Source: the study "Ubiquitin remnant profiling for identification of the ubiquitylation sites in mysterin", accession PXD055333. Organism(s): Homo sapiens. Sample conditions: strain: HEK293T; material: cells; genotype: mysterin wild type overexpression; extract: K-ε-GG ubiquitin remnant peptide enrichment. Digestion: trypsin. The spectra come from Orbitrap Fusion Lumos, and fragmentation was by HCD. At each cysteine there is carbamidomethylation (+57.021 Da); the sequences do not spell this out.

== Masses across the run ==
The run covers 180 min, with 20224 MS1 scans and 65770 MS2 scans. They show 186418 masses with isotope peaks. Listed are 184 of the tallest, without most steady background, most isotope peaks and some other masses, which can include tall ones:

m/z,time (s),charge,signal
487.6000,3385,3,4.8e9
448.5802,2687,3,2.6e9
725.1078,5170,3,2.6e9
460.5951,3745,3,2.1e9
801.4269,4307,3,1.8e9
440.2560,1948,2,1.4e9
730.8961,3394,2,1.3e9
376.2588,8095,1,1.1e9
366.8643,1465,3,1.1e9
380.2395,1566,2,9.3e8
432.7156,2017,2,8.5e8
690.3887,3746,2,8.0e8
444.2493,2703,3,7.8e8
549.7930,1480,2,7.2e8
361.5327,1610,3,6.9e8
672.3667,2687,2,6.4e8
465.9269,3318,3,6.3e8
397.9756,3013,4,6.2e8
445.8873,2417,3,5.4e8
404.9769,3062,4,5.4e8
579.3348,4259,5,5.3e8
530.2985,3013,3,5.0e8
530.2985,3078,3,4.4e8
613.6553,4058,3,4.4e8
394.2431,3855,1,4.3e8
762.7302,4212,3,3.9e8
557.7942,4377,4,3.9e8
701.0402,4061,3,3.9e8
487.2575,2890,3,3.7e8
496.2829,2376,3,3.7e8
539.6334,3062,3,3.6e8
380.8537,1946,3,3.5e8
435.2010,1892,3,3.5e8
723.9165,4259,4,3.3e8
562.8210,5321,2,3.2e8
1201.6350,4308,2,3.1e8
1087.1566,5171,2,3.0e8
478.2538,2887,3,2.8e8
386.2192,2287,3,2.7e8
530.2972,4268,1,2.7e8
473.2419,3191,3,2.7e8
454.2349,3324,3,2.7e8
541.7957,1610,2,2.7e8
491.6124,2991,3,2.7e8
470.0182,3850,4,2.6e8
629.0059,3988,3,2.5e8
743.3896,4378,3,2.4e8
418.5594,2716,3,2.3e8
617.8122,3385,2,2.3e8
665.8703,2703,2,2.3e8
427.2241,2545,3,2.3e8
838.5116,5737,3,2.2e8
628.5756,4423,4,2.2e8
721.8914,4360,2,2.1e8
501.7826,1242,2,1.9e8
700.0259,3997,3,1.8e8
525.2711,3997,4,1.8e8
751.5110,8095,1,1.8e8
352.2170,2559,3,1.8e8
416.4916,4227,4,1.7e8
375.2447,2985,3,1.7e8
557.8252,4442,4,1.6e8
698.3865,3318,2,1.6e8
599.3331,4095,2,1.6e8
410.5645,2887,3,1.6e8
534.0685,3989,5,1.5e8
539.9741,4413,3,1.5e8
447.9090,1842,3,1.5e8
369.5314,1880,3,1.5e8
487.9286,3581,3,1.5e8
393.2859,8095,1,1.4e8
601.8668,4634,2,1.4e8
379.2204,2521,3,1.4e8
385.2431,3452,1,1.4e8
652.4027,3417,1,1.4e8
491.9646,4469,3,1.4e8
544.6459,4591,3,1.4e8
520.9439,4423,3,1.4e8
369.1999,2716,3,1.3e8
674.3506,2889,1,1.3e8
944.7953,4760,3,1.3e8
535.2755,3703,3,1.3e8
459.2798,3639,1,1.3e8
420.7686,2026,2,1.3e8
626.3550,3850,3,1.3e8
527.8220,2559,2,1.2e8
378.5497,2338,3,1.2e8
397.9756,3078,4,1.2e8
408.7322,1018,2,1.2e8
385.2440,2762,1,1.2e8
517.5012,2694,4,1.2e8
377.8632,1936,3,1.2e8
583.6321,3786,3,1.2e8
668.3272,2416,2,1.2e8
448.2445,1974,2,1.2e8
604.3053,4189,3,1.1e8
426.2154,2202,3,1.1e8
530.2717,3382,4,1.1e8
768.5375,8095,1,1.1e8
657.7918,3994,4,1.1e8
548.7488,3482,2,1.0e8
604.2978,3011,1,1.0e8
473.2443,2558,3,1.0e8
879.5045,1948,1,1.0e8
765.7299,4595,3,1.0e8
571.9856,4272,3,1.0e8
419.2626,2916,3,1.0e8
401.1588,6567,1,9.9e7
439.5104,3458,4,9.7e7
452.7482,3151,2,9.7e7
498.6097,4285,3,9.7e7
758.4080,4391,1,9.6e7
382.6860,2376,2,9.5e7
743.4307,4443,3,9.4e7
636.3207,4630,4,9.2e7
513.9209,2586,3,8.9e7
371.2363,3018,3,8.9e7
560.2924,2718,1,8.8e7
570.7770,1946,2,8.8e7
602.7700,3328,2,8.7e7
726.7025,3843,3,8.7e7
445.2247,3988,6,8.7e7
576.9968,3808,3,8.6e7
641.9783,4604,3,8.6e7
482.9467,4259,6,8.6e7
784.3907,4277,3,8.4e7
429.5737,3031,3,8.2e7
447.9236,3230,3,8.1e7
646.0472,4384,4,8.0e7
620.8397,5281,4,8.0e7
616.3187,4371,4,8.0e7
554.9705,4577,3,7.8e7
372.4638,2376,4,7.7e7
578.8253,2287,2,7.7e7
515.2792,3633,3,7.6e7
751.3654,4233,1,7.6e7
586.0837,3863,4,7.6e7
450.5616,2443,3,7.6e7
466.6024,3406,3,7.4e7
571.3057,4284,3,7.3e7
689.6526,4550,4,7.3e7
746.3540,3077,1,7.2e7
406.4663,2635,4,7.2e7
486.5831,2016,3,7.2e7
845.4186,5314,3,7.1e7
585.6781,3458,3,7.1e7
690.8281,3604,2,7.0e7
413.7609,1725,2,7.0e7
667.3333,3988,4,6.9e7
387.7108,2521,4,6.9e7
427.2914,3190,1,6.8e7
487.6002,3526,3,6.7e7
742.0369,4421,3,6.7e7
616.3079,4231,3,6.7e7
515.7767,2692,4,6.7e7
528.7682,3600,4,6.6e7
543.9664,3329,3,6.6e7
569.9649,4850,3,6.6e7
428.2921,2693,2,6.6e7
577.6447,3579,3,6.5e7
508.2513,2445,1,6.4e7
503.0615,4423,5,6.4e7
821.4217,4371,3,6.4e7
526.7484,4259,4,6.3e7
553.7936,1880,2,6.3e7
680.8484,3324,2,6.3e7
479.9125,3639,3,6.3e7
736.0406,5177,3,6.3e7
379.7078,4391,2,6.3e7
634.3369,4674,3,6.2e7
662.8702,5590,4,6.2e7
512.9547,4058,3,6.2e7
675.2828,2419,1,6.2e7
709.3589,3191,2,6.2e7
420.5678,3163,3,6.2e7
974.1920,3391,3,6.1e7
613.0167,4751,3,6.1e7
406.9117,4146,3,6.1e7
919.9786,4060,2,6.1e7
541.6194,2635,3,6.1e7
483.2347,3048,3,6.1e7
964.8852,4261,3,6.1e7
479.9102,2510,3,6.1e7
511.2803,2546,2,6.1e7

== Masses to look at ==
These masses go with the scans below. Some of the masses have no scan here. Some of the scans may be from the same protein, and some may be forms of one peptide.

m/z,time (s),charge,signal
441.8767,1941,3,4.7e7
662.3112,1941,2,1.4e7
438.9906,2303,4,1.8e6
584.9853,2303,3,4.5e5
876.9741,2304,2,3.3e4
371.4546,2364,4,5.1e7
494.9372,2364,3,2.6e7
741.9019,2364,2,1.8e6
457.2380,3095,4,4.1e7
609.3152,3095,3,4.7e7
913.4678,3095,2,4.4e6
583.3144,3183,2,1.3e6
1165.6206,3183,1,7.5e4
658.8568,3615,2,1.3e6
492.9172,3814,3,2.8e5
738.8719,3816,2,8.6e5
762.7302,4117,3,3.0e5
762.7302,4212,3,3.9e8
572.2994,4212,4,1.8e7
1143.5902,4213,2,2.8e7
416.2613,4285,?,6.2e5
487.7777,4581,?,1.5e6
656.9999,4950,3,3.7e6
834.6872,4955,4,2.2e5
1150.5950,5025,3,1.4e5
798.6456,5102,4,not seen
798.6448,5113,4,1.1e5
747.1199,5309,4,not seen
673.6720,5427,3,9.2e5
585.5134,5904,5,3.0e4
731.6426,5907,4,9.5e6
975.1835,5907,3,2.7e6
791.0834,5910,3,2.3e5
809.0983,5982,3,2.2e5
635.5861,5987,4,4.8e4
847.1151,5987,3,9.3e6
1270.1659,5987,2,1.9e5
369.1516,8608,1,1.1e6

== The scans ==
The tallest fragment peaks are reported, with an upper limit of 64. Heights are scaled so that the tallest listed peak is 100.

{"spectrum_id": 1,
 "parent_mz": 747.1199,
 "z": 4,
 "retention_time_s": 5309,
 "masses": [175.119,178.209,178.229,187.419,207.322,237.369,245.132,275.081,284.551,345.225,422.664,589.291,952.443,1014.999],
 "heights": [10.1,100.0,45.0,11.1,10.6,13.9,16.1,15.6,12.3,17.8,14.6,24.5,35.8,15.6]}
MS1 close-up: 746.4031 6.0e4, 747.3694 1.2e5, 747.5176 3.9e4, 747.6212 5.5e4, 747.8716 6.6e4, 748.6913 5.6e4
Shortlist: {"NCLTNTAK[+114.0429]CK[+114.0429]ILIFQTDFEDGIR": "35%", "other": "65%"}
Protein: E3 ubiquitin-protein ligase RNF213 (RNF213, Q63HN8), if the peptide is right
Assigned peaks: 952.44 -> y8 | 589.29 -> y5 | 345.23 -> y3 | 275.08 -> b2 | 175.12 -> y1

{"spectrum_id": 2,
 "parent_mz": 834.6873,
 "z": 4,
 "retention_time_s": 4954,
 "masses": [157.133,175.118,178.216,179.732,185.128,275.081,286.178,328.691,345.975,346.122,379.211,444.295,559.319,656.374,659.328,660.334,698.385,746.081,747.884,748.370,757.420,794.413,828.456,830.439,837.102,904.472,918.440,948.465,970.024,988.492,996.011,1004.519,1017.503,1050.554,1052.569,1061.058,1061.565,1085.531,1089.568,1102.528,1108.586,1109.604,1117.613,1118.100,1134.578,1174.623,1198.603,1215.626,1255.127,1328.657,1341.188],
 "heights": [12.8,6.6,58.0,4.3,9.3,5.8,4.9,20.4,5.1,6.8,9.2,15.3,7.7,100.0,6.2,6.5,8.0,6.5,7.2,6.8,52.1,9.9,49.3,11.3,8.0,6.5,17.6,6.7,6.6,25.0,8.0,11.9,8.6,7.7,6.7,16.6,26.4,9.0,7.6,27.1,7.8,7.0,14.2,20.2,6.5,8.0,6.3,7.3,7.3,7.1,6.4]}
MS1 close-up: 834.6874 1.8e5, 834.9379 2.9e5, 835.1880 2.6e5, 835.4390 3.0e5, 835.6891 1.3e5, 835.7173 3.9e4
Shortlist: {"ALTEELHQKVSEEAK[+114.0429]SILLNCATPDAVVR": "95%"}
Protein: E3 ubiquitin-protein ligase RNF213 (RNF213, Q63HN8)
Assigned peaks: 656.37 -> y6 | 757.42 -> y7 | 828.46 -> y8 | 1102.53 -> y10 | 1061.57 -> b18 2+ iso1 | 988.49 -> y9 | 328.69 -> y6 2+ | 1061.06 -> b18 2+ | 444.30 -> y4 | 1117.61 -> b19 2+ | 157.13 -> a2 | 1004.52 -> b17 2+ | 830.44 -> parent-NH3 4+ | 794.41 -> b7 | 185.13 -> b2 | 379.21 -> y7 2+ | 1085.53 -> y19-NH3 2+ | 996.01 -> b17-NH3 2+ | 1174.62 -> b20 2+ | 1108.59 -> b19-H2O 2+ | 559.32 -> y5 | 1050.55 -> b9 | 1215.63 -> y11 | 747.88 -> b13 2+ | 346.12 -> internal SEE | 1052.57 -> b18-NH3 2+ | 175.12 -> y1 | 1134.58 -> y20-H2O 2+ | 904.47 -> b15 2+ | 1198.60 -> y11-NH3 | 275.08 -> internal NC | 286.18 -> b3

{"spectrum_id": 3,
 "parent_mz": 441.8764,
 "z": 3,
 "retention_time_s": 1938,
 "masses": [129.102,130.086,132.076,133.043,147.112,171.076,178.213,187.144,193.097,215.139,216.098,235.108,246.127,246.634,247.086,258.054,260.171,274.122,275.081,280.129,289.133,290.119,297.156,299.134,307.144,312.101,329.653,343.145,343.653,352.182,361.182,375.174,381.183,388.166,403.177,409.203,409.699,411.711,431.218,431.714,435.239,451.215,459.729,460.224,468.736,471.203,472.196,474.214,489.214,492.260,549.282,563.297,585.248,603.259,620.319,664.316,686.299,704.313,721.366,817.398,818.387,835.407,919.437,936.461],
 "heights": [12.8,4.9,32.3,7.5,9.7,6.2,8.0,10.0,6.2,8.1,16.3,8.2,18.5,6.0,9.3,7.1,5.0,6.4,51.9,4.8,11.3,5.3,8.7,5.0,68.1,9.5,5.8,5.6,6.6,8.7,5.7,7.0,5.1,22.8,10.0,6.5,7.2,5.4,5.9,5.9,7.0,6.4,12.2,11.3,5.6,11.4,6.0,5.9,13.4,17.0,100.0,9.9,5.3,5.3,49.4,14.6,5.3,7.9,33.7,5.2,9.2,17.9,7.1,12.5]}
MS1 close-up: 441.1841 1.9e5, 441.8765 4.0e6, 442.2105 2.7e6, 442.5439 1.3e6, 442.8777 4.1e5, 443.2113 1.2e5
Shortlist: {"NCLTNTAK[+114.0429]CK": "99%"}
Protein: E3 ubiquitin-protein ligase RNF213 (RNF213, Q63HN8)
Assigned peaks: 549.28 -> y3 | 307.14 -> y2 | 275.08 -> b2 | 620.32 -> y4 | 721.37 -> y5 | 388.17 -> b3 | 246.13 -> internal CL-CO | 835.41 -> y6 | 216.10 -> internal TN | 489.21 -> b4 | 129.10 -> y1-H2O | 936.46 -> y7 | 459.73 -> y7-H2O 2+ | 471.20 -> b4-H2O | 460.22 -> y7-NH3 2+ | 289.13 -> y2-H2O | 187.14 -> internal LT-CO | 403.18 -> internal K[+114.0429]C | 147.11 -> y1 | 247.09 -> a2 | 818.39 -> y6-NH3 | 352.18 -> y5-H2O 2+ | 215.14 -> internal LT | 704.31 -> b6 | 133.04 -> imm. C(cam) | 409.70 -> y6-NH3 2+ | 258.05 -> b2-NH3 | 919.44 -> y7-NH3 | 409.20 -> y6-H2O 2+ | 274.12 -> internal CL | 474.21 -> internal AK[+114.0429]C | 361.18 -> y5 2+ | 468.74 -> y7 2+ | 585.25 -> b5-H2O | 686.30 -> b6-H2O | 290.12 -> y2-NH3 | 603.26 -> b5 | 817.40 -> y6-H2O | 130.09 -> y1-NH3

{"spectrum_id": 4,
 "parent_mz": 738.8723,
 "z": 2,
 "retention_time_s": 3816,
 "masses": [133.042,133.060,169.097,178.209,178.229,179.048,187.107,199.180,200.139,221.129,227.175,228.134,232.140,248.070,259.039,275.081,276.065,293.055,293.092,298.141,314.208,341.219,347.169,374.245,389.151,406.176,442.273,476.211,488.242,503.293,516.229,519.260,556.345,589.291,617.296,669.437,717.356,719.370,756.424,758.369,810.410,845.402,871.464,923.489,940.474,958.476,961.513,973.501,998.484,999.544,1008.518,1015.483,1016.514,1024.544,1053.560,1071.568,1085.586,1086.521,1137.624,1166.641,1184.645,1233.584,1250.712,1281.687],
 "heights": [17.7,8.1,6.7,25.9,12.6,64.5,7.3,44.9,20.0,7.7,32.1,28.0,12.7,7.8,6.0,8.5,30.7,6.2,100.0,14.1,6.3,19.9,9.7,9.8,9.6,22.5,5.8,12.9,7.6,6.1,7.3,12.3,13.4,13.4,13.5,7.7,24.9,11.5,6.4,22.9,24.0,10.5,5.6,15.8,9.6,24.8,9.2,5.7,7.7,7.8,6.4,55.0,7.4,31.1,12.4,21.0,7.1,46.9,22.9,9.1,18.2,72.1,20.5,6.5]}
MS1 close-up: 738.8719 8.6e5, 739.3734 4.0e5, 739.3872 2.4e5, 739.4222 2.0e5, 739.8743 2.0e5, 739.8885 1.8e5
Shortlist: {"VSEEAK[+114.0429]SILLNC": "99%"}
Protein: E3 ubiquitin-protein ligase RNF213 (RNF213, Q63HN8)
Assigned peaks: 293.09 -> y2 | 179.05 -> y1 | 276.07 -> y2-NH3 | 958.48 -> b8 | 758.37 -> b6 | 406.18 -> y3 | 1071.57 -> b9 | 341.22 -> internal LLN | 1184.65 -> b10 | 133.04 -> imm. C(cam) | 298.14 -> b3-H2O | 556.35 -> internal K[+114.0429]SIL | 1053.56 -> b9-H2O | 519.26 -> y4 | 719.37 -> y6 | 845.40 -> b7 | 389.15 -> y3-NH3 | 940.47 -> b8-H2O | 961.51 -> y7 | 1166.64 -> b10-H2O | 275.08 -> y2-H2O | 187.11 -> b2 | 516.23 -> b5 | 169.10 -> b2-H2O | 314.21 -> internal SIL

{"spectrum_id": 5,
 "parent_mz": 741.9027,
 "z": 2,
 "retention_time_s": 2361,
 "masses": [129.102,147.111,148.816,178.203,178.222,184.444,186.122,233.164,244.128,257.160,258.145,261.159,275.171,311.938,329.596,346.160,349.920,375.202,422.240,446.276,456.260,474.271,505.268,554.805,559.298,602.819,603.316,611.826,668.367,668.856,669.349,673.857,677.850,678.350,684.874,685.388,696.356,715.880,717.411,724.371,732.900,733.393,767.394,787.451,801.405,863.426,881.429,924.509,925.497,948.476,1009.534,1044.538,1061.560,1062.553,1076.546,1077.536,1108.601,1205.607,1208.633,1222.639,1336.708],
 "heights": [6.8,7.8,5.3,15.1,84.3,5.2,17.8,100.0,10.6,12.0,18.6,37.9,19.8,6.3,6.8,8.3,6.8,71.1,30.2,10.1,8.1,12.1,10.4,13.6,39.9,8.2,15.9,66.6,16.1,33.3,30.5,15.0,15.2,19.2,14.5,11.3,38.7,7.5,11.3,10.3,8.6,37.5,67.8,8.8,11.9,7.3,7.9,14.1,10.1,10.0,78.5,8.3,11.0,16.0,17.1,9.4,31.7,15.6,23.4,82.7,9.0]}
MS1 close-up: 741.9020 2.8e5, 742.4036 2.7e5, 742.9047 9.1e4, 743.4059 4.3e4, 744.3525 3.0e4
Shortlist: {"FINVK[+114.0429]AHHFQK": "99%"}
Protein: E3 ubiquitin-protein ligase RNF213 (RNF213, Q63HN8)
Assigned peaks: 233.16 -> a2 | 1222.64 -> y9 | 1009.53 -> y7 | 375.20 -> b3 | 767.39 -> y6 | 611.83 -> y9 2+ | 559.30 -> y4 | 696.36 -> y5 | 261.16 -> b2 | 733.39 -> parent-NH3 2+ | 668.86 -> b10 2+ | 1108.60 -> y8 | 422.24 -> y3 | 1208.63 -> b9 | 275.17 -> y2 | 258.15 -> y2-NH3 | 668.37 -> y10 2+ | 603.32 -> y9-NH3 2+ | 1205.61 -> y9-NH3 | 924.51 -> b7 | 554.81 -> y8 2+ | 474.27 -> b4 | 257.16 -> y2-H2O | 1061.56 -> b8 | 505.27 -> y7 2+ | 446.28 -> a4 | 787.45 -> b6 | 732.90 -> parent-H2O 2+ | 346.16 -> internal AHH | 1044.54 -> b8-NH3 | 456.26 -> b4-H2O | 147.11 -> y1 | 129.10 -> y1-H2O

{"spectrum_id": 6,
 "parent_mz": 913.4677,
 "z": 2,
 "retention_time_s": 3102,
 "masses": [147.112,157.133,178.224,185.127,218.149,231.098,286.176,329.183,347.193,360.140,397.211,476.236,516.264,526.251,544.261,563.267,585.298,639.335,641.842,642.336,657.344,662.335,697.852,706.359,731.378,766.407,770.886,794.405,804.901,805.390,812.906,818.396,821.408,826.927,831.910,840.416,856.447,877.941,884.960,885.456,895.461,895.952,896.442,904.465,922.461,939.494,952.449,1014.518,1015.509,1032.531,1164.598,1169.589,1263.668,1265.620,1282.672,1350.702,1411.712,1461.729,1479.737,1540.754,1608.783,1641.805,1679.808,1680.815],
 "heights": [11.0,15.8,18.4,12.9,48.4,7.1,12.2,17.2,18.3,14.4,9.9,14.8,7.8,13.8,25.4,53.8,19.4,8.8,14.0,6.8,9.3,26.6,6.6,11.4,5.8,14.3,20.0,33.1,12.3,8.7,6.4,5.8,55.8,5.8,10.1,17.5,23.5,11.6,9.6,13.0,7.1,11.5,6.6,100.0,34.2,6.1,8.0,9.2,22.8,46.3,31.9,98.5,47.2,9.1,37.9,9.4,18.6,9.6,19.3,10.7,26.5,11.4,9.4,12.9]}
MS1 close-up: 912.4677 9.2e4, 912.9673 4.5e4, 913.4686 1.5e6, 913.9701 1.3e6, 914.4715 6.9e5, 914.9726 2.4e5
Relative to scan 2, this peptide measures about 1509.80 Da lighter. Shared peaks include scan 2's b2, b3 and b7.
Shortlist: {"ALTEELHQK[+114.0429]VSEEAK": "99%"}
Protein: E3 ubiquitin-protein ligase RNF213 (RNF213, Q63HN8)
Assigned peaks: 904.47 -> y7 | 1169.59 -> y9 | 821.41 -> y13 2+ | 563.27 -> y5 | 218.15 -> y2 | 1263.67 -> b10 | 1032.53 -> y8 | 1282.67 -> y10 | 922.46 -> b8 | 794.41 -> b7 | 1164.60 -> b9 | 662.34 -> y6 | 1608.78 -> b13 | 544.26 -> b5 | 1015.51 -> y8-NH3 | 770.89 -> y12 2+ | 585.30 -> y9 2+ | 1479.74 -> b12 | 1411.71 -> y11 | 347.19 -> y3 | 840.42 -> b14 2+ | 329.18 -> y3-H2O | 157.13 -> a2 | 476.24 -> y4 | 360.14 -> internal TEE | 766.41 -> a7 | 641.84 -> y10 2+ | 526.25 -> b5-H2O | 185.13 -> b2 | 1680.82 -> b14 iso1 | 804.90 -> b13 2+ | 286.18 -> b3 | 877.94 -> y14 2+ | 706.36 -> y11 2+ | 1641.81 -> y13 | 147.11 -> y1 | 1540.75 -> y12 | 831.91 -> b14-NH3 2+ | 397.21 -> b4-H2O | 1461.73 -> b12-H2O | 1679.81 -> b14 | 1350.70 -> b11 | 657.34 -> b6 | 1014.52 -> y8-H2O | 639.34 -> b6-H2O | 516.26 -> a5 | 231.10 -> internal TE | 697.85 -> y11-NH3 2+ | 731.38 -> b12-H2O 2+

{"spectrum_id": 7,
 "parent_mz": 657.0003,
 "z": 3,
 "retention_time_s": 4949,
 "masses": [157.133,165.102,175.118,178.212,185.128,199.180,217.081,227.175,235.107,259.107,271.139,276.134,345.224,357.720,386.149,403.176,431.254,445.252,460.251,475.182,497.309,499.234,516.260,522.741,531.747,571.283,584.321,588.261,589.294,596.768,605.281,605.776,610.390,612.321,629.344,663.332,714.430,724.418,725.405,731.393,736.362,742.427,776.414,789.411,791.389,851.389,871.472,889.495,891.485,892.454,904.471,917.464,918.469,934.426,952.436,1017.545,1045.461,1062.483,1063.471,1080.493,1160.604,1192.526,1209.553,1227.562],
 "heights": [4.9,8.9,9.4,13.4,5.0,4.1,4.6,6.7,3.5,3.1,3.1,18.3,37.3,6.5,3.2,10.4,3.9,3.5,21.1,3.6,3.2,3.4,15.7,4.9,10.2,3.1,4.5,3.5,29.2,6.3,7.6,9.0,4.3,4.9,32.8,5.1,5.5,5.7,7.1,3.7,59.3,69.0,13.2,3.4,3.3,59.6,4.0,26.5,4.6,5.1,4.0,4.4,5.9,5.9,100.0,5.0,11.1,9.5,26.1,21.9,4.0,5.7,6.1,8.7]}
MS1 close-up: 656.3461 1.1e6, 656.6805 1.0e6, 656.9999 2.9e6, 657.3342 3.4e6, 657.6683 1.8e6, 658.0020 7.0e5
Shortlist: {"CK[+114.0429]ILIFQTDFEDGIR": "99%"}
Protein: E3 ubiquitin-protein ligase RNF213 (RNF213, Q63HN8)
Assigned peaks: 952.44 -> y8 | 742.43 -> b5 | 851.39 -> y7 | 736.36 -> y6 | 345.22 -> y3 | 629.34 -> b4 | 589.29 -> y5 | 889.50 -> b6 | 1063.47 -> y9-NH3 | 1080.49 -> y9 | 460.25 -> y4 | 276.13 -> internal FQ | 516.26 -> b3 | 403.18 -> b2 | 531.75 -> y9-H2O 2+ | 1062.48 -> y9-H2O | 175.12 -> y1 | 605.78 -> y10-NH3 2+ | 1227.56 -> y10 | 605.28 -> y10-H2O 2+ | 725.41 -> b5-NH3 | 227.18 -> internal IL | 1209.55 -> y10-H2O | 934.43 -> y8-H2O | 724.42 -> b5-H2O | 714.43 -> a5 | 1017.55 -> b7 | 612.32 -> b4-NH3 | 217.08 -> internal TD | 199.18 -> internal IL-CO | 445.25 -> b6 2+ | 499.23 -> b3-NH3 | 386.15 -> b2-NH3 | 571.28 -> y5-H2O

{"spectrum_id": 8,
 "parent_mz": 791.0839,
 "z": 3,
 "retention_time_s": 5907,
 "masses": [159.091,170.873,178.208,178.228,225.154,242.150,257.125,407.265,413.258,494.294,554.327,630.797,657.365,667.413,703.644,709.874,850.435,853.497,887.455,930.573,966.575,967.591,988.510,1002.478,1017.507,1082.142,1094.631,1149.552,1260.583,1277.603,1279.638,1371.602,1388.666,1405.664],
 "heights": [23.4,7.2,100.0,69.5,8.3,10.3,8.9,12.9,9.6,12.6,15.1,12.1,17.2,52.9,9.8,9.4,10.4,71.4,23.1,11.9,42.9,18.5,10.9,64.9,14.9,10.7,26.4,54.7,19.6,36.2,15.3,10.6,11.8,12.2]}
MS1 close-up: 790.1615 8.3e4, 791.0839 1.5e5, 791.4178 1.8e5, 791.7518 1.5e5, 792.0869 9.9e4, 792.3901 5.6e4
Shortlist: {"K[+114.0429]PTLLWLQQFDTEYSFLK": "99%"}
Protein: E3 ubiquitin-protein ligase RNF213 (RNF213, Q63HN8)
Assigned peaks: 853.50 -> b6 | 1002.48 -> y8 | 1149.55 -> y9 | 667.41 -> b5 | 966.58 -> b7 | 1277.60 -> y10 | 1094.63 -> b8 | 159.09 -> imm. W | 887.46 -> y7 | 1260.58 -> y10-NH3 | 657.37 -> y5 | 554.33 -> b4 | 407.27 -> y3 | 494.29 -> y4 | 1405.66 -> y11 | 630.80 -> y10-NH3 2+ | 242.15 -> internal LQ | 413.26 -> a3 | 257.13 -> internal QQ

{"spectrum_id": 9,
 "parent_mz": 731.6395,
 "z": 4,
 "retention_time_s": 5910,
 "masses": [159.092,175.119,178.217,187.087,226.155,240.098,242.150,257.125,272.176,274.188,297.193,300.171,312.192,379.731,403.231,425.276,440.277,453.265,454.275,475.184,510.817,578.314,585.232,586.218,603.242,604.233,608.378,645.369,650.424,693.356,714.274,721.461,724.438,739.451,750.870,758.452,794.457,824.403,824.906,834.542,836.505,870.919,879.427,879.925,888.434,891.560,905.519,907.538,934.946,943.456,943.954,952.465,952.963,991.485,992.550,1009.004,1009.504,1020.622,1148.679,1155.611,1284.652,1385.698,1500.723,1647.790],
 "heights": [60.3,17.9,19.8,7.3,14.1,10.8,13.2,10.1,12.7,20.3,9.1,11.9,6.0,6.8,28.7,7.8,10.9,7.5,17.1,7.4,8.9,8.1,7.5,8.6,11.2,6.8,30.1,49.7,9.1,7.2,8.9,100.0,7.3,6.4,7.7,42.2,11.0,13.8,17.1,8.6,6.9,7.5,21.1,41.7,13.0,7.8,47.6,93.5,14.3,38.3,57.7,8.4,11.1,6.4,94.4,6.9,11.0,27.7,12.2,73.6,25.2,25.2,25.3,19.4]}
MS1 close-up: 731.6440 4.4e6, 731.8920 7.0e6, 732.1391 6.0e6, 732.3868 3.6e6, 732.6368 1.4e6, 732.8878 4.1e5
Shortlist: {"APKPTLLWLQQFDTEYSFLK[+114.0429]EVR": "99%"}
Protein: E3 ubiquitin-protein ligase RNF213 (RNF213, Q63HN8)
Assigned peaks: 721.46 -> b7 | 992.55 -> y7 | 907.54 -> b8 | 1155.61 -> y8 | 159.09 -> imm. W | 943.95 -> y14-NH3 2+ | 645.37 -> y4 | 905.52 -> y6 | 758.45 -> y5 | 879.93 -> y13-NH3 2+ | 943.46 -> y14-H2O 2+ | 608.38 -> b6 | 403.23 -> y3 | 1020.62 -> b9 | 1500.72 -> y11 | 1385.70 -> y10 | 1284.65 -> y9 | 879.43 -> y13-H2O 2+ | 274.19 -> y2 | 1647.79 -> y12 | 175.12 -> y1 | 454.28 -> b8 2+ | 824.91 -> y12 2+ iso1 | 226.16 -> internal PK | 824.40 -> y12 2+ | 242.15 -> internal LQ | 888.43 -> y13 2+ | 272.18 -> internal LW-CO | 1148.68 -> b10 | 300.17 -> internal LW | 952.96 -> y14 2+ iso1 | 1009.50 -> y15 2+ iso1 | 257.13 -> internal QQ | 650.42 -> internal PKPTLL | 297.19 -> b3 | 510.82 -> b9 2+ | 952.47 -> y14 2+ | 578.31 -> y8 2+ | 425.28 -> internal PTLL | 750.87 -> y11 2+ | 453.27 -> y6 2+ | 724.44 -> internal PTLLWL | 693.36 -> y10 2+ | 1009.00 -> y15 2+ | 379.73 -> y5 2+ | 312.19 -> internal PTL

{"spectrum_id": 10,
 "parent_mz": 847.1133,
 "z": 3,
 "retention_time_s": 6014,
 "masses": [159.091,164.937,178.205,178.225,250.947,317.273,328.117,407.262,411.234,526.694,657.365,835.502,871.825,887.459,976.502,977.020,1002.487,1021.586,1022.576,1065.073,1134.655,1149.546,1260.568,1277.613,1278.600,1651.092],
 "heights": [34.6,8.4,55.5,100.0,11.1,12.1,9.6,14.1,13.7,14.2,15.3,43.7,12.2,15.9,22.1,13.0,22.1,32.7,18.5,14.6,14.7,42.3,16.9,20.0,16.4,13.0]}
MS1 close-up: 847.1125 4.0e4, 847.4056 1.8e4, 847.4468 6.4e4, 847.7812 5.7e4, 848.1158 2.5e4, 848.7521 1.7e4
Compared with scan 8, this peptide measures about 168.09 Da heavier. Recurring here: that scan's y3, y5, y7, y8, y9 and y10. Shifted by that mass: that scan's b5 to 835.50 (b7 here), b6 to 1021.59 (b8 here), b7 to 1134.66 (b9 here).
Shortlist: {"APK[+114.0429]PTLLWLQQFDTEYSFLK": "99%"}
Protein: E3 ubiquitin-protein ligase RNF213 (RNF213, Q63HN8)
Assigned peaks: 835.50 -> b7 | 1149.55 -> y9 | 159.09 -> imm. W | 1021.59 -> b8 | 1002.49 -> y8 | 1277.61 -> y10 | 1260.57 -> y10-NH3 | 887.46 -> y7 | 657.37 -> y5 | 1134.66 -> b9 | 407.26 -> y3 | 411.23 -> b3

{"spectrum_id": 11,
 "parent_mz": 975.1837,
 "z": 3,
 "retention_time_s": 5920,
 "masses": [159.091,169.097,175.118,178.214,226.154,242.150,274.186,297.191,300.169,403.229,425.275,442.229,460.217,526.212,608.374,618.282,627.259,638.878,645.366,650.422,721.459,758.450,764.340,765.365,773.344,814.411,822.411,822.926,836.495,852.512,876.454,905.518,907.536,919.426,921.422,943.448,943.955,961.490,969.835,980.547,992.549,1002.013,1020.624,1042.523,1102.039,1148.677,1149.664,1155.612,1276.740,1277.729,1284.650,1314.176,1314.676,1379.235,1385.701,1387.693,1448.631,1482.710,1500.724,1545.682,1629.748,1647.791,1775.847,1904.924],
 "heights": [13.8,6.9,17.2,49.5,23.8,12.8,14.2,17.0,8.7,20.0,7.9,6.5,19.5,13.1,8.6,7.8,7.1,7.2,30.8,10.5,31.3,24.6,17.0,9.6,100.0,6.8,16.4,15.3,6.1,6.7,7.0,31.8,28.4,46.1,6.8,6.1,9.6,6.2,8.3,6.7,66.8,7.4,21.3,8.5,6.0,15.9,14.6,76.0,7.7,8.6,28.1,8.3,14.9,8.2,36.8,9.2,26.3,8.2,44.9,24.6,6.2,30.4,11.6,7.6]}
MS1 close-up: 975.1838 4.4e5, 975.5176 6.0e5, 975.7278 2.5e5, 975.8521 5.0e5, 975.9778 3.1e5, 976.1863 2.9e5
Same neutral mass as scan 9, in a different charge state and at about the same time. Shared peaks include that scan's y5, y6, y7, y8, y9, y10, y11 and y12.
Shortlist: {"APKPTLLWLQQFDTEYSFLK[+114.0429]EVR": "99%"}
Protein: E3 ubiquitin-protein ligase RNF213 (RNF213, Q63HN8)
Assigned peaks: 1155.61 -> y8 | 992.55 -> y7 | 1500.72 -> y11 | 1385.70 -> y10 | 905.52 -> y6 | 721.46 -> b7 | 645.37 -> y4 | 1647.79 -> y12 | 907.54 -> b8 | 1284.65 -> y9 | 758.45 -> y5 | 226.15 -> internal PK | 1020.62 -> b9 | 403.23 -> y3 | 175.12 -> y1 | 297.19 -> b3 | 1148.68 -> b10 | 1314.68 -> y20 2+ iso1 | 274.19 -> y2 | 159.09 -> imm. W | 1775.85 -> y13 | 650.42 -> internal PKPTLL | 943.96 -> y14-H2O 2+ iso1 | 300.17 -> internal LW | 608.37 -> b6 | 1314.18 -> y20 2+ | 1482.71 -> y11-H2O | 425.28 -> internal PTLL | 1276.74 -> b11 | 638.88 -> b11 2+ | 876.45 -> b15-NH3 2+ | 169.10 -> b2 | 943.45 -> y14-H2O 2+ | 1102.04 -> y16 2+
Likely co-fragmented peptide: GLAEALQMEVKPYNVYITVAYPPDTDTPGFAEENR (4+, m/z 975.48): 242.15 -> b3 | 442.23 -> b5 | 618.28 -> y5 | 814.41 -> b8 | 919.43 -> y8 | 1042.52 -> b10 | 1448.63 -> y13 | 1545.68 -> y14

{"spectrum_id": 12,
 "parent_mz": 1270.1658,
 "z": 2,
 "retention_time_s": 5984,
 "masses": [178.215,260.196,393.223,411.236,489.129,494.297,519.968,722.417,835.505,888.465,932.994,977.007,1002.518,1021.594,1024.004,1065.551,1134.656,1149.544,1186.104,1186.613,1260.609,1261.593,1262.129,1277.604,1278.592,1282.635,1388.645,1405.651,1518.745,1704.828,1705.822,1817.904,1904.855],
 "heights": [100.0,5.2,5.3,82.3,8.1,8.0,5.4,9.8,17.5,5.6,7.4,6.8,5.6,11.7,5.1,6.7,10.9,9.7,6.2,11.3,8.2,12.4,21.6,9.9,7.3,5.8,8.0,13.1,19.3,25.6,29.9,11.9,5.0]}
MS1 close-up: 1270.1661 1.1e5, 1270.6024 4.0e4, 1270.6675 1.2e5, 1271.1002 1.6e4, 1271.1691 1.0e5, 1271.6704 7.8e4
Same neutral mass as scan 10, in a different charge state. Shared peaks include that scan's b3, b7, b8, b9, y9 and y10.
Shortlist: {"APK[+114.0429]PTLLWLQQFDTEYSFLK": "99%"}
Protein: E3 ubiquitin-protein ligase RNF213 (RNF213, Q63HN8)
Assigned peaks: 411.24 -> b3 | 1705.82 -> y13 iso1 | 1704.83 -> y13 | 1518.75 -> y12 | 835.51 -> b7 | 1405.65 -> y11 | 1817.90 -> y14 | 1021.59 -> b8 | 1186.61 -> y18 2+ iso1 | 1134.66 -> b9 | 1277.60 -> y10 | 722.42 -> b6 | 1149.54 -> y9 | 1388.65 -> y11-NH3 | 494.30 -> y4 | 932.99 -> b15-H2O 2+ | 1186.10 -> y18 2+ | 393.22 -> b3-H2O | 260.20 -> y2

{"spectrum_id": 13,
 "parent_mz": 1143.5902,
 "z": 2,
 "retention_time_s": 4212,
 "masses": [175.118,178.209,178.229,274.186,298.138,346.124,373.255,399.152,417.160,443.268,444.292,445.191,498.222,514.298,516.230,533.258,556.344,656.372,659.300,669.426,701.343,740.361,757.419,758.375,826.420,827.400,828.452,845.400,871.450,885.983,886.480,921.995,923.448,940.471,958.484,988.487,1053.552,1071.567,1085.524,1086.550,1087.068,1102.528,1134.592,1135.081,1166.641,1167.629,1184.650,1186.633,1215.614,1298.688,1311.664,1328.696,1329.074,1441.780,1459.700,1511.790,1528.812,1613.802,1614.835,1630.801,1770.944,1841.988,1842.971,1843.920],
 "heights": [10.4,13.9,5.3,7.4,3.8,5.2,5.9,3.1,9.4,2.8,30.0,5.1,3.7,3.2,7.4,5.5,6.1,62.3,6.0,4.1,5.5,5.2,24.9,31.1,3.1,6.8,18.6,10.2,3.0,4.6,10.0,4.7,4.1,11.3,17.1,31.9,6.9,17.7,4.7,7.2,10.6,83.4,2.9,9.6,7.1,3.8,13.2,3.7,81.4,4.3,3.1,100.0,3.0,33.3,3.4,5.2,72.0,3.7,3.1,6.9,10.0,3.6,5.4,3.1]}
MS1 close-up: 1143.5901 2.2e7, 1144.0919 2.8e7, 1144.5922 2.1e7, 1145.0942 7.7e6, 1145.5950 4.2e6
Compared with scan 4, the neutral mass is about 809.44 Da heavier. The peaks in common include that scan's b5, b7, b8, b9 and b10. Shifted by that mass: that scan's y1 to 988.49 (y9 here), y2 to 1102.53 (y10 here), y3 to 1215.61 (y11 here), y4 to 1328.70 (y12 here), y6 to 1528.81 (y14 here).
Shortlist: {"VSEEAK[+114.0429]SILLNCATPDAVVR": "99%"}
Protein: E3 ubiquitin-protein ligase RNF213 (RNF213, Q63HN8)
Assigned peaks: 1328.70 -> y12 | 1102.53 -> y10 | 1215.61 -> y11 | 1528.81 -> y14 | 656.37 -> y6 | 1441.78 -> y13 | 988.49 -> y9 | 444.29 -> y4 | 757.42 -> y7 | 828.45 -> y8 | 1071.57 -> b9 | 958.48 -> b8 | 1184.65 -> b10 | 940.47 -> b8-H2O | 175.12 -> y1 | 845.40 -> b7 | 1770.94 -> y15 | 1135.08 -> parent-NH3 2+ | 417.16 -> internal SEEA | 274.19 -> y2 | 516.23 -> b5 | 1166.64 -> b10-H2O | 1053.55 -> b9-H2O | 1630.80 -> b14 | 556.34 -> internal K[+114.0429]SIL | 373.26 -> y3 | 346.12 -> internal SEE | 1511.79 -> y14-NH3 | 740.36 -> b6-H2O | 445.19 -> b4 | 885.98 -> y15 2+ | 1298.69 -> b11 | 1167.63 -> b10-NH3 | 298.14 -> b3-H2O | 498.22 -> b5-H2O | 1841.99 -> y16 | 514.30 -> internal AK[+114.0429]SI | 1311.66 -> y12-NH3 | 1134.59 -> parent-H2O 2+

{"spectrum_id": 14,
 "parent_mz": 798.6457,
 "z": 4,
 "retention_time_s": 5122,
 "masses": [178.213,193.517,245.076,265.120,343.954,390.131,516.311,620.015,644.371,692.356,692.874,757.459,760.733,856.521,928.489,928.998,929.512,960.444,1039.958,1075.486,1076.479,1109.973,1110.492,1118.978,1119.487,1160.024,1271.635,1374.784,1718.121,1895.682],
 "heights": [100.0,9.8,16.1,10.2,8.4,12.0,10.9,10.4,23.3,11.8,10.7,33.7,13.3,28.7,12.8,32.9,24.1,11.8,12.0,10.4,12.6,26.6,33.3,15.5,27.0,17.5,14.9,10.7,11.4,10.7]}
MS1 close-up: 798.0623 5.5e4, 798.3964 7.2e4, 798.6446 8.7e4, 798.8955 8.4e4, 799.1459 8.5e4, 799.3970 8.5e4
Shortlist: {"HK[+114.0429]YSPSDVFIGYHSDACASVVLQVIER": "90%"}
Protein: E3 ubiquitin-protein ligase RNF213 (RNF213, Q63HN8)
Assigned peaks: 757.46 -> y6 | 1110.49 -> b19-NH3 2+ | 856.52 -> y7 | 1119.49 -> b19 2+ iso1 | 1109.97 -> b19-H2O 2+ | 644.37 -> y5 | 1160.02 -> b20-NH3 2+ | 1118.98 -> b19 2+ | 1039.96 -> b17 2+ | 516.31 -> y4 | 1075.49 -> b18 2+

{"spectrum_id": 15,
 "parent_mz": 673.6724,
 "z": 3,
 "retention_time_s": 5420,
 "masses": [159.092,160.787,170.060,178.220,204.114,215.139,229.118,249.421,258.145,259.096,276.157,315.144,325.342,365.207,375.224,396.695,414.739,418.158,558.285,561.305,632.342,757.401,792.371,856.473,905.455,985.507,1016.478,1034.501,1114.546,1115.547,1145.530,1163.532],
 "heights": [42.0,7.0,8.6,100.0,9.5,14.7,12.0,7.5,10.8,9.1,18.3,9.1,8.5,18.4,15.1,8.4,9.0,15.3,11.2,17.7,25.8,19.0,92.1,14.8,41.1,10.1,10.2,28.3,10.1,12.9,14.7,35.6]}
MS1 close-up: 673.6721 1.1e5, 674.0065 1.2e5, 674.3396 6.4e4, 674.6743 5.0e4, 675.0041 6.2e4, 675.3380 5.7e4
Shortlist: {"WQK[+114.0429]SIVEELCAWVEK": "99%"}
Protein: E3 ubiquitin-protein ligase RNF213 (RNF213, Q63HN8)
Assigned peaks: 792.37 -> y6 | 159.09 -> imm. W | 905.46 -> y7 | 1163.53 -> y9 | 1034.50 -> y8 | 632.34 -> y5 | 757.40 -> b5 | 276.16 -> y2 | 561.31 -> y4 | 418.16 -> internal CAW | 375.22 -> y3 | 856.47 -> b6 | 1145.53 -> y9-H2O | 1115.55 -> b8 iso1 | 229.12 -> internal VE | 258.15 -> y2-H2O | 1016.48 -> y8-H2O | 985.51 -> b7 | 1114.55 -> b8 | 315.14 -> b2 | 396.70 -> y6 2+

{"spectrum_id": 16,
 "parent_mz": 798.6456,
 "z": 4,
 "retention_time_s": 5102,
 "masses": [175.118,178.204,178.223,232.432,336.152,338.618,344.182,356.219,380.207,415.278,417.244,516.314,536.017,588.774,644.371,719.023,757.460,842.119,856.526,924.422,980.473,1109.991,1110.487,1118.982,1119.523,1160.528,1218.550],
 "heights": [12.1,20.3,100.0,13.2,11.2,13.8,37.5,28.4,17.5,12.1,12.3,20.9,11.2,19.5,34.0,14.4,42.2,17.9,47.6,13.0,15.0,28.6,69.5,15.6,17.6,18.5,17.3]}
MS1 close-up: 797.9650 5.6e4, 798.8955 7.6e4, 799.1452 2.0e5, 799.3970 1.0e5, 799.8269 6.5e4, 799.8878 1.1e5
Same precursor as scan 14 and at about the same time. The peaks in common include scan 14's b19 2+, y4, y5, y6 and y7.
Shortlist: {"HK[+114.0429]YSPSDVFIGYHSDACASVVLQVIER": "90%"}
Protein: E3 ubiquitin-protein ligase RNF213 (RNF213, Q63HN8)
Assigned peaks: 1110.49 -> b19-NH3 2+ | 856.53 -> y7 | 757.46 -> y6 | 644.37 -> y5 | 1109.99 -> b19-H2O 2+ | 516.31 -> y4 | 380.21 -> b2 | 1118.98 -> b19 2+ | 924.42 -> b15 2+ | 417.24 -> y3 | 175.12 -> y1

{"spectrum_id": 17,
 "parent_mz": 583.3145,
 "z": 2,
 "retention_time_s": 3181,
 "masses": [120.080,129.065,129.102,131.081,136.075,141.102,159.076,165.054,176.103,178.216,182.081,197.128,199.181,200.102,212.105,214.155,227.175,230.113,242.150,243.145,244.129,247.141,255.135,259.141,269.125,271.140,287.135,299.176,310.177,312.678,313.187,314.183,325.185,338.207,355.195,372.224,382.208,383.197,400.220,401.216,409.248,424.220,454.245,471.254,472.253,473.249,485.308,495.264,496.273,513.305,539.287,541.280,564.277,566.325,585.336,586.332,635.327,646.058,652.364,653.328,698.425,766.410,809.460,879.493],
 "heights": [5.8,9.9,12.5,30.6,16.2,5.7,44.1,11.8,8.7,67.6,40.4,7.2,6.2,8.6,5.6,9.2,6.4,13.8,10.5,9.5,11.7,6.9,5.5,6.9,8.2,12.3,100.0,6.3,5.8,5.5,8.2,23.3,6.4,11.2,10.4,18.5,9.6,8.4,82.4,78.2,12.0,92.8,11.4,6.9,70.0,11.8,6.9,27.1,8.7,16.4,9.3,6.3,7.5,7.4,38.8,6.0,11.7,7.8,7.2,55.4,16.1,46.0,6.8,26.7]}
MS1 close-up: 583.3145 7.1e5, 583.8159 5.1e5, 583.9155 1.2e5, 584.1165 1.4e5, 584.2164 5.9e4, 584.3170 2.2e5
Shortlist: {"SAQLIASAK[+114.0429]Y": "99%"}
Protein: E3 ubiquitin-protein ligase RNF213 (RNF213, Q63HN8)
Assigned peaks: 287.14 -> b3 | 424.22 -> y2 | 400.22 -> b4 | 401.22 -> internal SAK[+114.0429] | 472.25 -> internal ASAK[+114.0429] | 653.33 -> y5 | 766.41 -> y6 | 159.08 -> b2 | 182.08 -> y1 | 131.08 -> a2 | 495.26 -> y3 | 879.49 -> y7 | 314.18 -> internal AK[+114.0429] | 372.22 -> a4 | 513.31 -> b5 | 136.08 -> imm. Y | 230.11 -> internal ASA | 242.15 -> internal QL | 382.21 -> b4-H2O | 214.16 -> internal QL-CO | 496.27 -> b5-NH3 | 200.10 -> internal AQ | 383.20 -> b4-NH3 | 313.19 -> internal AQL | 269.13 -> b3-H2O | 564.28 -> y4-H2O | 566.33 -> b6-H2O | 259.14 -> a3 | 485.31 -> a5 | 227.18 -> internal LI | 199.18 -> internal LI-CO | 212.11 -> internal ASA-H2O

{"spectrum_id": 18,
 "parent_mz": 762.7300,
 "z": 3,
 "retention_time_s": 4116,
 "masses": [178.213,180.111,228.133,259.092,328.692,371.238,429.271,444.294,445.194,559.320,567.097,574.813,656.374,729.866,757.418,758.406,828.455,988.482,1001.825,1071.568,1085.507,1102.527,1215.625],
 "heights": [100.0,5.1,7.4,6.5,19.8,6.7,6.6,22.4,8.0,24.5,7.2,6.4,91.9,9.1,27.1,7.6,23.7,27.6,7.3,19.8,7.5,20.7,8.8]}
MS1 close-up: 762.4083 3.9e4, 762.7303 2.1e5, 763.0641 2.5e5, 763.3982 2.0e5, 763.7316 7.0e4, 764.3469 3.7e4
Same neutral mass as scan 13, in a different charge state, but 2 min earlier. Recurring here: that scan's b9, y4, y6, y7, y8, y9, y10 and y11.
Shortlist: {"VSEEAK[+114.0429]SILLNCATPDAVVR": "90%"}
Protein: E3 ubiquitin-protein ligase RNF213 (RNF213, Q63HN8)
Assigned peaks: 656.37 -> y6 | 988.48 -> y9 | 757.42 -> y7 | 559.32 -> y5 | 828.46 -> y8 | 444.29 -> y4 | 1102.53 -> y10 | 328.69 -> y6 2+ | 1071.57 -> b9 | 729.87 -> b12 2+ | 1215.63 -> y11 | 445.19 -> b4 | 1085.51 -> y10-NH3 | 228.13 -> internal LN | 259.09 -> internal EE

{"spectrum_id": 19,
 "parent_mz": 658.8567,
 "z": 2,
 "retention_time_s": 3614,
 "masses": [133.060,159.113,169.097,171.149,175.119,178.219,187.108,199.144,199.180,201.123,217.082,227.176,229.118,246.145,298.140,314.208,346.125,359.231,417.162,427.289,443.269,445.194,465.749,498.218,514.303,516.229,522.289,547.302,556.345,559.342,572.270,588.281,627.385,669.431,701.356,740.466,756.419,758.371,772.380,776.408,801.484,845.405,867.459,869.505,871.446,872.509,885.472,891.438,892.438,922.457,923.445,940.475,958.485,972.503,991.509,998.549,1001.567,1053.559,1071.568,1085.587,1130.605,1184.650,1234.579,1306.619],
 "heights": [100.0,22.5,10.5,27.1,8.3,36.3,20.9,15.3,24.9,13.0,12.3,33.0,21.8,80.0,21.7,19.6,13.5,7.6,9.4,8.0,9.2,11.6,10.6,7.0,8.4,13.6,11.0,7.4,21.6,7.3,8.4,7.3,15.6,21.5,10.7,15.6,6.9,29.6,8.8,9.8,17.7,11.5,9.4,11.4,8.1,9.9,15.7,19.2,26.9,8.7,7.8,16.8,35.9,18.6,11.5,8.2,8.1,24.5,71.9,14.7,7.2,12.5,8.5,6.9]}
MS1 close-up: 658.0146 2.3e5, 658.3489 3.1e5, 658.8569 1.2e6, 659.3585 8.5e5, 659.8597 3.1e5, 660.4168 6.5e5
Relative to scan 4, this peptide measures about 160.03 Da lighter. The peaks in common include that scan's b2, b5, b6, b7, b8, b9 and b10. Shifted by that mass: that scan's y2 to 133.06 (y1 here), y3 to 246.15 (y2 here), y4 to 359.23 (y3 here), y6 to 559.34 (y5 here), y7 to 801.48 (y6 here).
Shortlist: {"VSEEAK[+114.0429]SILLN": "99%"}
Protein: E3 ubiquitin-protein ligase RNF213 (RNF213, Q63HN8)
Assigned peaks: 133.06 -> y1 | 246.15 -> y2 | 1071.57 -> b9 | 958.49 -> b8 | 227.18 -> internal IL | 758.37 -> b6 | 199.18 -> internal IL-CO | 1053.56 -> b9-H2O | 159.11 -> a2 | 229.12 -> y2-NH3 | 298.14 -> b3-H2O | 556.35 -> internal K[+114.0429]SIL | 187.11 -> b2 | 314.21 -> internal SIL | 801.48 -> y6 | 940.48 -> b8-H2O | 516.23 -> b5 | 346.13 -> internal SEE | 201.12 -> internal SI | 1184.65 -> b10 | 217.08 -> internal SE | 445.19 -> b4 | 845.41 -> b7 | 169.10 -> b2-H2O | 417.16 -> internal SEEA | 572.27 -> internal EEAK[+114.0429] | 1001.57 -> y8 | 427.29 -> internal SILL | 359.23 -> y3 | 559.34 -> y5 | 1130.61 -> y9 | 498.22 -> b5-H2O

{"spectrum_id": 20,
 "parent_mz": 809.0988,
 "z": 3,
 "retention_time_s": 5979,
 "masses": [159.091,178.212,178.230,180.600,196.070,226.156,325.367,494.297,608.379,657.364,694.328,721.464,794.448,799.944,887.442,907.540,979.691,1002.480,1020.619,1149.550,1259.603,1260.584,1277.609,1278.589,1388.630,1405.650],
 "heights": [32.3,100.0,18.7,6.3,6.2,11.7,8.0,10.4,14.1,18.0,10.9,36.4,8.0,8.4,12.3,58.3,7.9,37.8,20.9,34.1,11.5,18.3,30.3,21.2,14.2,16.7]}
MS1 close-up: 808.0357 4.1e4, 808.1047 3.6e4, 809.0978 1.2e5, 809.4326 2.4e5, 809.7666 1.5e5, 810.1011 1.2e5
Relative to scan 12, the neutral mass is about 114.04 Da lighter. Recurring here: scan 12's y4, y9, y10 and y11. Shifted by that mass: that scan's b6 to 608.38, b7 to 721.46, b8 to 907.54, b9 to 1020.62.
Shortlist: {"APKPTLLWLQQFDTEYSFLK": "99%"}
Protein: E3 ubiquitin-protein ligase RNF213 (RNF213, Q63HN8)
Assigned peaks: 907.54 -> b8 | 1002.48 -> y8 | 721.46 -> b7 | 1149.55 -> y9 | 159.09 -> imm. W | 1277.61 -> y10 | 1020.62 -> b9 | 1260.58 -> y10-NH3 | 657.36 -> y5 | 1405.65 -> y11 | 1388.63 -> y11-NH3 | 608.38 -> b6 | 887.44 -> y7 | 226.16 -> internal PK | 1259.60 -> y10-H2O | 694.33 -> y11-H2O 2+ | 494.30 -> y4

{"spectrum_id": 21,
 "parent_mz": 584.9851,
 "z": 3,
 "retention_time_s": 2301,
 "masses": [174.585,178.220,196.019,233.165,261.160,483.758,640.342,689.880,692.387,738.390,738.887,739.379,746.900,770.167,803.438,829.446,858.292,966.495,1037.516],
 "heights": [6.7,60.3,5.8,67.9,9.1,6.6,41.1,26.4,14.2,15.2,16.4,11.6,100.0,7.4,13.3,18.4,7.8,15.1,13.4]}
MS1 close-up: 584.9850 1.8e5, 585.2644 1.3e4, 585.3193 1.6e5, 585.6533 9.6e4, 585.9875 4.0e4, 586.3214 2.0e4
Against scan 5, this peptide measures about 270.14 Da heavier. The peaks in common include that scan's b2. Shifted by that mass, divided by the ion's charge: that scan's y3 to 692.39 (y4 here), y4 to 829.45 (y5 here), y5 to 966.50 (y6 here), y7 2+ to 640.34 (y8 2+ here), y8 2+ to 689.88 (y9 2+ here).
Shortlist: {"FINVK[+114.0429]AHHFQK[+114.0429]R": "90%"}
Protein: E3 ubiquitin-protein ligase RNF213 (RNF213, Q63HN8)
Assigned peaks: 746.90 -> y10 2+ | 233.17 -> a2 | 640.34 -> y8 2+ | 689.88 -> y9 2+ | 829.45 -> y5 | 738.89 -> y10-NH3 2+ iso1 | 738.39 -> y10-NH3 2+ | 966.50 -> y6 | 692.39 -> y4 | 803.44 -> y11 2+ | 261.16 -> b2 | 483.76 -> y6 2+

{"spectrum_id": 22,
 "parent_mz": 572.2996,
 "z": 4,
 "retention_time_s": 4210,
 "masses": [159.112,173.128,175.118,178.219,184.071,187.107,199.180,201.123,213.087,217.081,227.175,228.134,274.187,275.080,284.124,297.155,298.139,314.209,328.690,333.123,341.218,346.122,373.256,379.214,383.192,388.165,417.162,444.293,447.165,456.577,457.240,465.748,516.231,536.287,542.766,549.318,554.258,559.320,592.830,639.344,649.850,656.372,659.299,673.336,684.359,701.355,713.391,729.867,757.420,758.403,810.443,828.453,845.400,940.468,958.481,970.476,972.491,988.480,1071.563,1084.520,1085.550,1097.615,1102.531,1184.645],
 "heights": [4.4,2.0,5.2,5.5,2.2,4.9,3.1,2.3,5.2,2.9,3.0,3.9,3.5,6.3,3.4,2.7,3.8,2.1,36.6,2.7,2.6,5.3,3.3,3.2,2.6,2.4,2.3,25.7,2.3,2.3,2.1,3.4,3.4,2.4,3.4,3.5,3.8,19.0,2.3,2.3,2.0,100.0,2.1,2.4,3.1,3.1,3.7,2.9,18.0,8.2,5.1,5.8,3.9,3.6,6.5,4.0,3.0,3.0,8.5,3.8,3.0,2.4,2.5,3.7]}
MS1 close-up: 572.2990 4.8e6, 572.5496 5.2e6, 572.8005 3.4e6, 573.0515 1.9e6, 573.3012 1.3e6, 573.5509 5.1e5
Same neutral mass as scan 18, in a different charge state, but 2 min later. Shared peaks include that scan's y4, y5, y6, y6 2+, y7, y8, y9 and y10.
Shortlist: {"VSEEAK[+114.0429]SILLNCATPDAVVR": "99%"}
Protein: E3 ubiquitin-protein ligase RNF213 (RNF213, Q63HN8)
Assigned peaks: 656.37 -> y6 | 328.69 -> y6 2+ | 444.29 -> y4 | 559.32 -> y5 | 757.42 -> y7 | 1071.56 -> b9 | 958.48 -> b8 | 275.08 -> internal NC | 828.45 -> y8 | 346.12 -> internal SEE | 213.09 -> internal PD | 175.12 -> y1 | 810.44 -> y8-H2O | 187.11 -> b2 | 159.11 -> a2 | 970.48 -> y9-H2O | 845.40 -> b7 | 228.13 -> internal LN | 298.14 -> b3-H2O | 1084.52 -> y10-H2O | 1184.65 -> b10 | 940.47 -> b8-H2O | 274.19 -> y2 | 284.12 -> internal PDA | 516.23 -> b5 | 542.77 -> y10-H2O 2+ | 373.26 -> y3 | 379.21 -> y7 2+ | 199.18 -> internal IL-CO | 227.18 -> internal IL | 1085.55 -> y19-NH3 2+ | 988.48 -> y9 | 729.87 -> b12 2+ | 217.08 -> internal SE | 333.12 -> internal CAT | 341.22 -> internal LLN | 383.19 -> internal PDAV | 1102.53 -> y10 | 536.29 -> b9 2+ | 388.17 -> internal LNC | 417.16 -> internal SEEA | 447.17 -> internal NCAT | 592.83 -> b10 2+ | 201.12 -> internal SI | 639.34 -> y6-NH3 | 314.21 -> internal SIL | 173.13 -> internal SI-CO | 649.85 -> b11 2+

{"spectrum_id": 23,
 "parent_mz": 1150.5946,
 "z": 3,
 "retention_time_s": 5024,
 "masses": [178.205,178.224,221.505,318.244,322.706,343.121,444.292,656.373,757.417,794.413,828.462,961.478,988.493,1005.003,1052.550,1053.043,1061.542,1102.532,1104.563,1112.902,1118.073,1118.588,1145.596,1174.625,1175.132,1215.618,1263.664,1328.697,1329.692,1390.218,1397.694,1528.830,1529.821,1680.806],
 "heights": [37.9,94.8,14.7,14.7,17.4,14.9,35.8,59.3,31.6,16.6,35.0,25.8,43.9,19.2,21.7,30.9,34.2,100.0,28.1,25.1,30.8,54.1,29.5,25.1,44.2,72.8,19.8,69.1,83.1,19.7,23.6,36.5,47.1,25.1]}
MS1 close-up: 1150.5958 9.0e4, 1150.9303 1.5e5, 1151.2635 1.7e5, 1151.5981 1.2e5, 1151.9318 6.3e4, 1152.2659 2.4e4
Shortlist: none found

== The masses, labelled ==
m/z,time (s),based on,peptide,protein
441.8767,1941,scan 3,NCLTNTAK[+114.0429]CK,RNF213
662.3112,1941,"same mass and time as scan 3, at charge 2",NCLTNTAK[+114.0429]CK,RNF213
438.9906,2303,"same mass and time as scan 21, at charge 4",FINVK[+114.0429]AHHFQK[+114.0429]R,RNF213
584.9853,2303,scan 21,FINVK[+114.0429]AHHFQK[+114.0429]R,RNF213
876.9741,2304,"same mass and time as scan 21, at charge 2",FINVK[+114.0429]AHHFQK[+114.0429]R,RNF213
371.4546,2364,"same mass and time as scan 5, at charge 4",FINVK[+114.0429]AHHFQK,RNF213
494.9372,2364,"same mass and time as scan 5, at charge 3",FINVK[+114.0429]AHHFQK,RNF213
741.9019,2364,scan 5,FINVK[+114.0429]AHHFQK,RNF213
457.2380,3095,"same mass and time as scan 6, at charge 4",ALTEELHQK[+114.0429]VSEEAK,RNF213
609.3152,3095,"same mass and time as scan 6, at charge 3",ALTEELHQK[+114.0429]VSEEAK,RNF213
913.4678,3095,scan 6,ALTEELHQK[+114.0429]VSEEAK,RNF213
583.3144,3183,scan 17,SAQLIASAK[+114.0429]Y,RNF213
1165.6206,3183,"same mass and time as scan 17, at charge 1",SAQLIASAK[+114.0429]Y,RNF213
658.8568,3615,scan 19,VSEEAK[+114.0429]SILLN,RNF213
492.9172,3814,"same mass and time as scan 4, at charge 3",VSEEAK[+114.0429]SILLNC,RNF213
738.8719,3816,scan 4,VSEEAK[+114.0429]SILLNC,RNF213
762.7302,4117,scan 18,VSEEAK[+114.0429]SILLNCATPDAVVR,RNF213
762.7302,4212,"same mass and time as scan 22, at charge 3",VSEEAK[+114.0429]SILLNCATPDAVVR,RNF213
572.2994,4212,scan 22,VSEEAK[+114.0429]SILLNCATPDAVVR,RNF213
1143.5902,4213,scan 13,VSEEAK[+114.0429]SILLNCATPDAVVR,RNF213
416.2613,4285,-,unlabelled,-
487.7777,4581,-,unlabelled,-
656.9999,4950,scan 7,CK[+114.0429]ILIFQTDFEDGIR,RNF213
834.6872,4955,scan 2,ALTEELHQKVSEEAK[+114.0429]SILLNCATPDAVVR,RNF213
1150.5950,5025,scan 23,unlabelled,-
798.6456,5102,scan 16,HK[+114.0429]YSPSDVFIGYHSDACASVVLQVIER,RNF213
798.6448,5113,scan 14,HK[+114.0429]YSPSDVFIGYHSDACASVVLQVIER,RNF213
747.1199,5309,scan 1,NCLTNTAK[+114.0429]CK[+114.0429]ILIFQTDFEDGIR (only a guess),"RNF213, if the peptide is right"
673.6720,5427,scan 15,WQK[+114.0429]SIVEELCAWVEK,RNF213
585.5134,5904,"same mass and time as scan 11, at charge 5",APKPTLLWLQQFDTEYSFLK[+114.0429]EVR,RNF213
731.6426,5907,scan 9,APKPTLLWLQQFDTEYSFLK[+114.0429]EVR,RNF213
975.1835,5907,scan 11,APKPTLLWLQQFDTEYSFLK[+114.0429]EVR,RNF213
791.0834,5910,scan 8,K[+114.0429]PTLLWLQQFDTEYSFLK,RNF213
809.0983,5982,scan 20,APKPTLLWLQQFDTEYSFLK,RNF213
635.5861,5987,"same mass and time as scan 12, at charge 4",APK[+114.0429]PTLLWLQQFDTEYSFLK,RNF213
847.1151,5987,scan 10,APK[+114.0429]PTLLWLQQFDTEYSFLK,RNF213
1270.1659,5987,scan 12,APK[+114.0429]PTLLWLQQFDTEYSFLK,RNF213
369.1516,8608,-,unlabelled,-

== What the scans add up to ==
- Scans 2, 3, 4, 5, 6, 7, 8, 9, 10, 11, 12, 13, 14, 15, 16, 17, 18, 19, 20, 21 and 22: 15 peptides of E3 ubiquitin-protein ligase RNF213 (RNF213, Q63HN8). These scans cover residues 3183-3236, 3241-3269 and 3341-3396 of its 5207 residues. Scan 1 may belong here too.